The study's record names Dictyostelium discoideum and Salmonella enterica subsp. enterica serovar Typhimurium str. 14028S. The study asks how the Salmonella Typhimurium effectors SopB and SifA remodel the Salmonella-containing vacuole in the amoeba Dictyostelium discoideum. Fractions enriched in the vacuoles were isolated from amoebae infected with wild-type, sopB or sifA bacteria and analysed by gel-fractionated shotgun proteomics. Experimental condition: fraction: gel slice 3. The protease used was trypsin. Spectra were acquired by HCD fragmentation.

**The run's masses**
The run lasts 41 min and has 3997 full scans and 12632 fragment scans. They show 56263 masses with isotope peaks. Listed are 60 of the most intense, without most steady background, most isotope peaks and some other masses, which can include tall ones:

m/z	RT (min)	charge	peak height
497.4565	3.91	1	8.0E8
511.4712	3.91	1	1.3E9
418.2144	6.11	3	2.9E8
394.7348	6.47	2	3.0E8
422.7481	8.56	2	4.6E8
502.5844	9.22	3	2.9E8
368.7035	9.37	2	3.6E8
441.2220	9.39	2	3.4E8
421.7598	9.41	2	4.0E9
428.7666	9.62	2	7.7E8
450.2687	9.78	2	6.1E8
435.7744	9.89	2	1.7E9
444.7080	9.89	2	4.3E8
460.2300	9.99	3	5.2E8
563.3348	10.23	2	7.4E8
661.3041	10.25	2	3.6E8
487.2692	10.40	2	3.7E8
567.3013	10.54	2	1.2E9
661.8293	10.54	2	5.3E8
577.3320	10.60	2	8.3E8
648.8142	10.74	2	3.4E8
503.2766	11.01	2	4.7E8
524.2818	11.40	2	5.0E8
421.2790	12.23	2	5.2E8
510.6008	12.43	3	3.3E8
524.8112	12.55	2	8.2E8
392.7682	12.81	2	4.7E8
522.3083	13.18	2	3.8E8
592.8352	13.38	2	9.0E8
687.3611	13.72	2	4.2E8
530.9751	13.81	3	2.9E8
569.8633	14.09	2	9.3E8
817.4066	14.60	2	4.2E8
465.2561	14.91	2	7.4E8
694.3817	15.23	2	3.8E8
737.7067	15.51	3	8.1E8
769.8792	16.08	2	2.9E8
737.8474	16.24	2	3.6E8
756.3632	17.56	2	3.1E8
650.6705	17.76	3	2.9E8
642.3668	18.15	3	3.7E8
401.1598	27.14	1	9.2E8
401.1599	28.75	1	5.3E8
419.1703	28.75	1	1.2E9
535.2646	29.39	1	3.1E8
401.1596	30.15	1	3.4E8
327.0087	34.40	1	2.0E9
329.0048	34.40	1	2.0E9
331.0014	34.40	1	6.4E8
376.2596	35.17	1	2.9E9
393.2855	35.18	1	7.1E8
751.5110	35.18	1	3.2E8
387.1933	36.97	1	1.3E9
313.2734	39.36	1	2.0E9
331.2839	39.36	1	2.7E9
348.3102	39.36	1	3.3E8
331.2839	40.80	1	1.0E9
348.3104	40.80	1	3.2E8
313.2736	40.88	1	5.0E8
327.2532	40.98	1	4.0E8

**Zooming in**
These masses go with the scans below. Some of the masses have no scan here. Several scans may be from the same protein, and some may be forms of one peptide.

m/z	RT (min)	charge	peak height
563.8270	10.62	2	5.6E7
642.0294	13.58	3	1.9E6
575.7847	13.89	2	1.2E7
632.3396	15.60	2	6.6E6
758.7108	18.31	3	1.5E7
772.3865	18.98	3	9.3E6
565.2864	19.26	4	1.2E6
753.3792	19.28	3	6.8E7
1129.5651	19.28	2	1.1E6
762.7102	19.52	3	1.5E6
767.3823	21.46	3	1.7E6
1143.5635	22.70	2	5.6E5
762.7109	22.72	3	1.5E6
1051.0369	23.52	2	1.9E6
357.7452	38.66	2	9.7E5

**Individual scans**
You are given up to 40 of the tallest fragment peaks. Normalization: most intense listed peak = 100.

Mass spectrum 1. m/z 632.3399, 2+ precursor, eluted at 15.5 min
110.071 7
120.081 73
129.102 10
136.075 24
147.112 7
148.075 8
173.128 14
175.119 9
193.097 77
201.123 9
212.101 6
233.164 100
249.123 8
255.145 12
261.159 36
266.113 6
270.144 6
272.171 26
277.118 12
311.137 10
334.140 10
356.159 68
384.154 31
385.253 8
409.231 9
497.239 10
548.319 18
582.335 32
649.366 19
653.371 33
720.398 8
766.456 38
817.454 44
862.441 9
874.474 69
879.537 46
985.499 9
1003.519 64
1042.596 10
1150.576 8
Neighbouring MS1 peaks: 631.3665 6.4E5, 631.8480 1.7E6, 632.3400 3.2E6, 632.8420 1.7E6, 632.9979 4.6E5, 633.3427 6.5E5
Hits: {"LFEGPATYLPR": "confident, 99%"}
From: Major vault protein alpha (mvpA, P34118)
Annotated peaks: 175.119 (y1); 272.171 (y2); 385.253 (y3); 548.319 (y4); 649.366 (y5); 720.398 (y6); 817.454 (y7); 409.231 (y7^2+); 874.474 (y8); 1003.519 (y9); 1150.576 (y10); 261.159 (b2); 255.145 (y2-17); 985.499 (y9-18); 233.164 (a2); 249.123 (int FE-28); 270.144 (int PAT); 277.118 (int FE); 334.140 (int FEG); 120.081 (imm F); 136.075 (imm Y)

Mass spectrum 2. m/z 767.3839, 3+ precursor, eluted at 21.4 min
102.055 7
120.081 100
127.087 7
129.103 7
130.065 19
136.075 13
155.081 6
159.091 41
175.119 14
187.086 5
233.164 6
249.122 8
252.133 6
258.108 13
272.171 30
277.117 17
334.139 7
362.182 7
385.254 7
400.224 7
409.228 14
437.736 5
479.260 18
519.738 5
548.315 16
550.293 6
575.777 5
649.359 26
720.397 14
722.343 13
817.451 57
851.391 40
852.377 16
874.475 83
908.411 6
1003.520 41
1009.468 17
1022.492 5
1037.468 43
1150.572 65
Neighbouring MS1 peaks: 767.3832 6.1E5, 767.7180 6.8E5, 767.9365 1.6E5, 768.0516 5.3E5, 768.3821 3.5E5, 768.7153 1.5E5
Against scan 1, the neutral mass is about 1036.46 Da heavier. The peaks in common include scan 1's y3, y4, y5, y6, y7, y7^2+, y8 and y9.
Hits: {"(ac)-VTHVAGDEWLFEGPATYLPR": "likely, 75%", "another sequence or form": "unlikely, 25%"}
From: Major vault protein alpha (mvpA, P34118), if the peptide is right
Annotated peaks: 175.119 (y1); 272.171 (y2); 385.254 (y3); 548.315 (y4); 649.359 (y5); 720.397 (y6); 817.451 (y7); 409.228 (y7^2+); 874.475 (y8); 437.736 (y8^2+); 1003.520 (y9); 479.260 (b4); 550.293 (b5); 722.343 (b7); 851.391 (b8); 1037.468 (b9); 1150.572 (b10); 575.777 (b10^2+); 400.224 (y7-18^2+); 362.182 (b3-18); 1009.468 (a9); 127.087 (int GP-28); 155.081 (int GP); 249.122 (int FE-28); 277.117 (int FE); 334.139 (int FEG); 102.055 (imm E); 120.081 (imm F); 136.075 (imm Y); 159.091 (imm W)

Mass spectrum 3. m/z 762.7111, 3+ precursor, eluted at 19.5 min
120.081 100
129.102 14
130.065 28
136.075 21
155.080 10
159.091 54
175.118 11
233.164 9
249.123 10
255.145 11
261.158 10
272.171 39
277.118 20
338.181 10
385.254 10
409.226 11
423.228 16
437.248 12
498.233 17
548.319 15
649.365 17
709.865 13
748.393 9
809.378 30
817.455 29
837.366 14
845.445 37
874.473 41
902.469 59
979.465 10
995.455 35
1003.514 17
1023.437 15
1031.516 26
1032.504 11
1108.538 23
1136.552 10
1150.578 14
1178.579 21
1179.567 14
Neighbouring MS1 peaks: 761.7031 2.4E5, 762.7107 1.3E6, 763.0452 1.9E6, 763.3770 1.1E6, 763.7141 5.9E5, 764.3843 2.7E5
Relative to scan 1, the neutral mass is about 1022.45 Da heavier. Shared peaks include scan 1's y1, y2, y3 and y4.
Hits: {"VTHVAGDEWLFEGPAT(fo)YLPR": "possible, 55%", "another sequence or form": "possible, 45%"}
From: Major vault protein alpha (mvpA, P34118), if the peptide is right
Annotated peaks: 175.118 (y1); 272.171 (y2); 385.254 (y3); 548.319 (y4); 748.393 (y6); 845.445 (y7); 423.228 (y7^2+); 902.469 (y8); 1031.516 (y9); 1178.579 (y10); 338.181 (b3); 437.248 (b4); 809.378 (b8); 995.455 (b9); 498.233 (b9^2+); 1108.538 (b10); 255.145 (y2-17); 155.080 (int GP); 233.164 (int LF-28); 249.123 (int FE-28); 261.158 (int LF); 277.118 (int FE); 120.081 (imm F); 136.075 (imm Y); 159.091 (imm W)

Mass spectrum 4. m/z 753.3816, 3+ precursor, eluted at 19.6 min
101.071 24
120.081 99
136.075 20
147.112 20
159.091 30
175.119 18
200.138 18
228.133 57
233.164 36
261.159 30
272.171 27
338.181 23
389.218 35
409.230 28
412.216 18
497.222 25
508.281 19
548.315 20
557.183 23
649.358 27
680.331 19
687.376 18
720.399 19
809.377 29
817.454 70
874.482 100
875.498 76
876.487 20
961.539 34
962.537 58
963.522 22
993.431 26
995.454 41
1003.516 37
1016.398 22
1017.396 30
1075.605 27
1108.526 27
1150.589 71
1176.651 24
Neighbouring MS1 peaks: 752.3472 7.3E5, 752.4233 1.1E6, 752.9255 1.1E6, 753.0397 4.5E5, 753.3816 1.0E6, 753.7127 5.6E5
Against scan 1, the neutral mass is about 994.46 Da heavier. Recurring here: that scan's y4, y5, y6, y7, y7^2+, y8, y9 and y10.
Hits: {"VTHVAGDEWLFEGPATYLPR": "confident, 99%"}
From: Major vault protein alpha (mvpA, P34118)
Annotated peaks: 175.119 (y1); 272.171 (y2); 548.315 (y4); 649.358 (y5); 720.399 (y6); 817.454 (y7); 409.230 (y7^2+); 874.482 (y8); 1003.516 (y9); 1150.589 (y10); 338.181 (b3); 508.281 (b5); 680.331 (b7); 809.377 (b8); 995.454 (b9); 1108.526 (b10); 228.133 (int VAG); 233.164 (int LF-28); 261.159 (int LF); 120.081 (imm F); 136.075 (imm Y); 159.091 (imm W)

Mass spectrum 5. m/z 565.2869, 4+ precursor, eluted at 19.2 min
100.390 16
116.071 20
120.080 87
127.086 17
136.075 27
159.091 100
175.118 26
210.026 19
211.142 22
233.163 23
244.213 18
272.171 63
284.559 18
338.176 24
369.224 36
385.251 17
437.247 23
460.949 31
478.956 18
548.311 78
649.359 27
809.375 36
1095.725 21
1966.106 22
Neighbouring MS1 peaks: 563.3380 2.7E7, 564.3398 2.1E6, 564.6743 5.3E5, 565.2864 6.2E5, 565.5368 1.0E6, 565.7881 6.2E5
The same neutral mass as scan 4, at another charge and at about the same time. Recurring here: scan 4's b3, b8, y1, y2, y4 and y5.
Hits: {"VTHVAGDEWLFEGPATYLPR": "probable, 90%"}
From: Major vault protein alpha (mvpA, P34118)
Annotated peaks: 175.118 (y1); 272.171 (y2); 385.251 (y3); 548.311 (y4); 649.359 (y5); 338.176 (b3); 437.247 (b4); 809.375 (b8); 211.142 (int LP); 120.080 (imm F); 136.075 (imm Y); 159.091 (imm W)

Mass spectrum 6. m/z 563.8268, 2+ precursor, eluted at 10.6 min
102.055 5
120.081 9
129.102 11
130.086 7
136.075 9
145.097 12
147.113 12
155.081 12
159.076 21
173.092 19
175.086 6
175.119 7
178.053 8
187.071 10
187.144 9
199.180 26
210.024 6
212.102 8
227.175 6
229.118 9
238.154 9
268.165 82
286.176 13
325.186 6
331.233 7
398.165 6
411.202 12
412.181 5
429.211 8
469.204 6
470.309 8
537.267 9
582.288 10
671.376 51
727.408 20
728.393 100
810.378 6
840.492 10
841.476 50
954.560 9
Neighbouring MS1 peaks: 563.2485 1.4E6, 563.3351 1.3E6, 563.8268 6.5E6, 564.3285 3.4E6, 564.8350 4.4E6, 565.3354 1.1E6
Hits: {"ATIIGPNQ(deam)ALK": "possible, 60%", "ATIIGPN(deam)QALK": "unlikely, 35%"}
From: Major vault protein alpha (mvpA, P34118)
Annotated peaks (first sequence): 147.113 (y1); 331.233 (y3); 671.376 (y6); 728.393 (y7); 841.476 (y8); 954.560 (y9); 173.092 (b2); 286.176 (b3); 129.102 (y1-18); 130.086 (y1-17); 155.081 (b2-18); 268.165 (b3-18); 145.097 (a2); 199.180 (int II-28); 212.102 (int PN); 227.175 (int II); 398.165 (int GPNQ(deam)); 412.181 (int PNQ(deam)A)

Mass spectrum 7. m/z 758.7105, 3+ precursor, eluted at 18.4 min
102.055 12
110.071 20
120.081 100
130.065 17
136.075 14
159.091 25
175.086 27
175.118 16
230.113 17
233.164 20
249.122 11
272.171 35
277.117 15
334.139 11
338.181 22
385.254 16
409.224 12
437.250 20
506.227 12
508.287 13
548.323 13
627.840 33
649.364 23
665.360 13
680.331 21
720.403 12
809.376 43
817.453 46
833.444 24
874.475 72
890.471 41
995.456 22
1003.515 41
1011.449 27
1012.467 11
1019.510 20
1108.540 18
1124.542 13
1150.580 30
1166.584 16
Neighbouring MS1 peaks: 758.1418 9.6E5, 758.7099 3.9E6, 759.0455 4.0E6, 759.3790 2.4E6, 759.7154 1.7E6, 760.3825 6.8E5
Against scan 4, this peptide measures about 15.99 Da heavier. Shared peaks include scan 4's y2, y4, y5, y6, y7, y8, y9 and y10. Moved by the same mass: scan 4's b9 to 1011.449.
Hits: {"VTHVAGDEW(ox)LFEGPATYLPR": "probable, 90%"}
From: Major vault protein alpha (mvpA, P34118)
Annotated peaks: 175.118 (y1); 272.171 (y2); 385.254 (y3); 548.323 (y4); 649.364 (y5); 720.403 (y6); 817.453 (y7); 874.475 (y8); 1003.515 (y9); 1150.580 (y10); 338.181 (b3); 437.250 (b4); 508.287 (b5); 680.331 (b7); 809.376 (b8); 1011.449 (b9); 506.227 (b9^2+); 1124.542 (b10); 249.122 (int FE-28); 277.117 (int FE); 334.139 (int FEG); 102.055 (imm E); 110.071 (imm H); 120.081 (imm F); 136.075 (imm Y); 159.091 (imm W)

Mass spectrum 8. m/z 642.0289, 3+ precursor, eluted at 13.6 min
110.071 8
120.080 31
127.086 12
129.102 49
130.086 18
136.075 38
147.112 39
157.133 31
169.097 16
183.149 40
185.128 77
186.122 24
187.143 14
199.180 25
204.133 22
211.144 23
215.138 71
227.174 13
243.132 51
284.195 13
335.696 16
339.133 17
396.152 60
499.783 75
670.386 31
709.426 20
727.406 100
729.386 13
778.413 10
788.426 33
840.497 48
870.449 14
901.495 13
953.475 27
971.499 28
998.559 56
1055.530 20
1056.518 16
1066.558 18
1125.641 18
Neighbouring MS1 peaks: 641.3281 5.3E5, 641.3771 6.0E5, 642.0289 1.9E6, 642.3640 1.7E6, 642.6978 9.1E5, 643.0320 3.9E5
Hits: {"IEE(cam)EIKATIIGPNQALK": "unlikely, 30%", "IEEE(cam)IKATIIGPNQALK": "unlikely, 30%", "IEEEIK(cam)ATIIGPNQALK": "unlikely, 10%", "another sequence or form": "unlikely, 30%"}
From: Major vault protein alpha (mvpA, P34118), if the peptide is right
Annotated peaks (first sequence): 147.112 (y1); 670.386 (y6); 335.696 (y6^2+); 727.406 (y7); 840.497 (y8); 243.132 (b2); 870.449 (b7); 971.499 (b8); 129.102 (y1-18); 130.086 (y1-17); 788.426 (b14-18^2+); 215.138 (a2); 284.195 (int IIG)

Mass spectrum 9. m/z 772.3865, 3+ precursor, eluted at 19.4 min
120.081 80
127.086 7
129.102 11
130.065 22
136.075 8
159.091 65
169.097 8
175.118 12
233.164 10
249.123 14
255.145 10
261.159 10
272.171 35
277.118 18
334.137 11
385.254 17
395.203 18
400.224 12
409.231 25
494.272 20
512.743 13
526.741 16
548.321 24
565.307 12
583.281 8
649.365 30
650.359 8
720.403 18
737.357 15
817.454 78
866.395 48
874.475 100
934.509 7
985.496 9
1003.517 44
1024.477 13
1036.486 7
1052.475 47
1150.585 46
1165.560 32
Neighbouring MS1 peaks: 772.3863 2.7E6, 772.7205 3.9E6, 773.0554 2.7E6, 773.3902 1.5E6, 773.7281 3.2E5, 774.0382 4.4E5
Relative to scan 4, this peptide measures about 57.01 Da heavier. Shared peaks include that scan's y4, y5, y6, y7, y7^2+, y8, y9 and y10. Moved by the same mass: scan 4's b3 to 395.203, b5 to 565.307, b7 to 737.357, b8 to 866.395, b9 to 1052.475.
Hits: {"VTH(cam)VAGDEWLFEGPATYLPR": "possible, 55%", "(cam)-VTHVAGDEWLFEGPATYLPR": "unlikely, 15%", "another sequence or form": "unlikely, 30%"}
From: Major vault protein alpha (mvpA, P34118), if the peptide is right
Annotated peaks (first sequence): 175.118 (y1); 272.171 (y2); 385.254 (y3); 548.321 (y4); 649.365 (y5); 720.403 (y6); 817.454 (y7); 409.231 (y7^2+); 874.475 (y8); 1003.517 (y9); 1150.585 (y10); 395.203 (b3); 494.272 (b4); 565.307 (b5); 737.357 (b7); 866.395 (b8); 1052.475 (b9); 526.741 (b9^2+); 1165.560 (b10); 583.281 (b10^2+); 255.145 (y2-17); 400.224 (y7-18^2+); 1024.477 (a9); 169.097 (int PA); 233.164 (int LF-28); 249.123 (int FE-28); 261.159 (int LF); 277.118 (int FE); 334.137 (int FEG); 120.081 (imm F); 136.075 (imm Y); 159.091 (imm W)

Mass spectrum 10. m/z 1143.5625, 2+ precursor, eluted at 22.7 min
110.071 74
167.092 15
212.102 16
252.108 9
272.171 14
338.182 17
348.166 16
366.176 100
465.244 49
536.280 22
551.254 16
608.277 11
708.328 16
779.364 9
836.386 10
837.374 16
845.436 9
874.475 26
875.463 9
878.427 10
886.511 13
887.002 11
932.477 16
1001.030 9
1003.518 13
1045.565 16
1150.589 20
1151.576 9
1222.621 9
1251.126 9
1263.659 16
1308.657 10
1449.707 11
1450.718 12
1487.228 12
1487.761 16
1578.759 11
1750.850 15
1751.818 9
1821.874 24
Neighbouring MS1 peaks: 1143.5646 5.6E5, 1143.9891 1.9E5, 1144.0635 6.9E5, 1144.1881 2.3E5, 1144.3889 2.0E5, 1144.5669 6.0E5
Relative to scan 4, this peptide measures about 27.99 Da heavier. Recurring here: scan 4's y2, y8, y9 and y10. Shifted by that mass: scan 4's b3 to 366.176, b5 to 536.280, b7 to 708.328, b8 to 837.374.
Hits: {"(fo)-VTHVAGDEWLFEGPATYLPR": "probable, 85%", "another sequence or form": "unlikely, 15%"}
From: Major vault protein alpha (mvpA, P34118)
Annotated peaks: 272.171 (y2); 874.475 (y8); 1003.518 (y9); 1150.589 (y10); 1263.659 (y11); 1750.850 (y15); 1821.874 (y16); 366.176 (b3); 465.244 (b4); 536.280 (b5); 708.328 (b7); 837.374 (b8); 348.166 (b3-18); 338.182 (a3); 110.071 (imm H)

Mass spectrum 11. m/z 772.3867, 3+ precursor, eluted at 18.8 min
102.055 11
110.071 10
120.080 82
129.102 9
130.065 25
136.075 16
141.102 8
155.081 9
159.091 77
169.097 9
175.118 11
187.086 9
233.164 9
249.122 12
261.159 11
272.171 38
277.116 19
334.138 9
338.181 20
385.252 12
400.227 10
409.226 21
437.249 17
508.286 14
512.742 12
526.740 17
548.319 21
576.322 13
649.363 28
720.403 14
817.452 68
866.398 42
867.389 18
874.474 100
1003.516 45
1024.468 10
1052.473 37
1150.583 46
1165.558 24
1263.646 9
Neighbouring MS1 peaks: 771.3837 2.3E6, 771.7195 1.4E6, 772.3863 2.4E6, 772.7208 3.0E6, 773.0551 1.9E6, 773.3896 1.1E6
Hits: {"VTHVAGD(cam)EWLFEGPATYLPR": "possible, 40%", "VTHVAGDE(cam)WLFEGPATYLPR": "unlikely, 35%", "another sequence or form": "unlikely, 25%"}
From: Major vault protein alpha (mvpA, P34118), if the peptide is right
Annotated peaks (first sequence): 175.118 (y1); 272.171 (y2); 385.252 (y3); 548.319 (y4); 649.363 (y5); 720.403 (y6); 817.452 (y7); 409.226 (y7^2+); 874.474 (y8); 1003.516 (y9); 1150.583 (y10); 338.181 (b3); 437.249 (b4); 508.286 (b5); 866.398 (b8); 1052.473 (b9); 526.740 (b9^2+); 1165.558 (b10); 400.227 (y7-18^2+); 141.102 (int PA-28); 155.081 (int GP); 169.097 (int PA); 233.164 (int LF-28); 249.122 (int FE-28); 261.159 (int LF); 277.116 (int FE); 334.138 (int FEG); 102.055 (imm E); 110.071 (imm H); 120.080 (imm F); 136.075 (imm Y); 159.091 (imm W)

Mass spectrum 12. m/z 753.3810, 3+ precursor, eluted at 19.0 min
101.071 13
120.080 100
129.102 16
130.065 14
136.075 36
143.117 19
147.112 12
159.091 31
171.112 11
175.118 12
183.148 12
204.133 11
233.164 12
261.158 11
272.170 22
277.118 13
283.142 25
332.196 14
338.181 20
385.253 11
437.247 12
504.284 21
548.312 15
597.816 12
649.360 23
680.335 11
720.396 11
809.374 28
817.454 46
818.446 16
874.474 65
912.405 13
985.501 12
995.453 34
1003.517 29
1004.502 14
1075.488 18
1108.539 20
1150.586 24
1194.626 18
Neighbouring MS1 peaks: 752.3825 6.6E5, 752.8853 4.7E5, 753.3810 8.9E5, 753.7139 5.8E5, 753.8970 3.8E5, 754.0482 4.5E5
The same precursor as scan 4. Shared peaks include scan 4's y2, y4, y5, y6, y7, y8, y9 and y10.
Hits: {"VTHVAGDEWLFEGPATYLPR": "confident, 99%"}
From: Major vault protein alpha (mvpA, P34118)
Annotated peaks: 175.118 (y1); 272.170 (y2); 385.253 (y3); 548.312 (y4); 649.360 (y5); 720.396 (y6); 817.454 (y7); 874.474 (y8); 1003.517 (y9); 1150.586 (y10); 338.181 (b3); 437.247 (b4); 680.335 (b7); 809.374 (b8); 995.453 (b9); 1108.539 (b10); 985.501 (y9-18); 143.117 (int VA-28); 171.112 (int VA); 233.164 (int LF-28); 261.158 (int LF); 277.118 (int FE); 120.080 (imm F); 136.075 (imm Y); 159.091 (imm W)

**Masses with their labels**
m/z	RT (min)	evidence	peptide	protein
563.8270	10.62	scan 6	ATIIGPNQ(deam)ALK (site uncertain)	mvpA
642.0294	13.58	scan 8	IEE(cam)EIKATIIGPNQALK (only a guess)	mvpA, if the peptide is right
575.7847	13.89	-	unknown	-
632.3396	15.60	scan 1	LFEGPATYLPR	mvpA
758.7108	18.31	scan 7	VTHVAGDEW(ox)LFEGPATYLPR	mvpA
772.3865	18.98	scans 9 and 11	VTH(cam)VAGDEWLFEGPATYLPR (uncertain)	mvpA, if the peptide is right
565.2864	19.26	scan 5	VTHVAGDEWLFEGPATYLPR	mvpA
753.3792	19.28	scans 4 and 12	VTHVAGDEWLFEGPATYLPR	mvpA
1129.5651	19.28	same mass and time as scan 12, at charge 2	VTHVAGDEWLFEGPATYLPR	mvpA
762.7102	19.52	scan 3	VTHVAGDEWLFEGPAT(fo)YLPR (uncertain)	mvpA, if the peptide is right
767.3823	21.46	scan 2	(ac)-VTHVAGDEWLFEGPATYLPR (uncertain)	mvpA, if the peptide is right
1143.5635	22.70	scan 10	(fo)-VTHVAGDEWLFEGPATYLPR	mvpA
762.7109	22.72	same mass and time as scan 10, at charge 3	(fo)-VTHVAGDEWLFEGPATYLPR	mvpA
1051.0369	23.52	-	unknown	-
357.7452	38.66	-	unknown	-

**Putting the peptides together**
- Scans 1, 4, 5, 6, 7, 10 and 12: 3 peptides of Major vault protein alpha (mvpA, P34118). These scans cover residues 134-153 and 164-174 of its 843 residues. Scans 2, 3, 8, 9 and 11 may belong here too.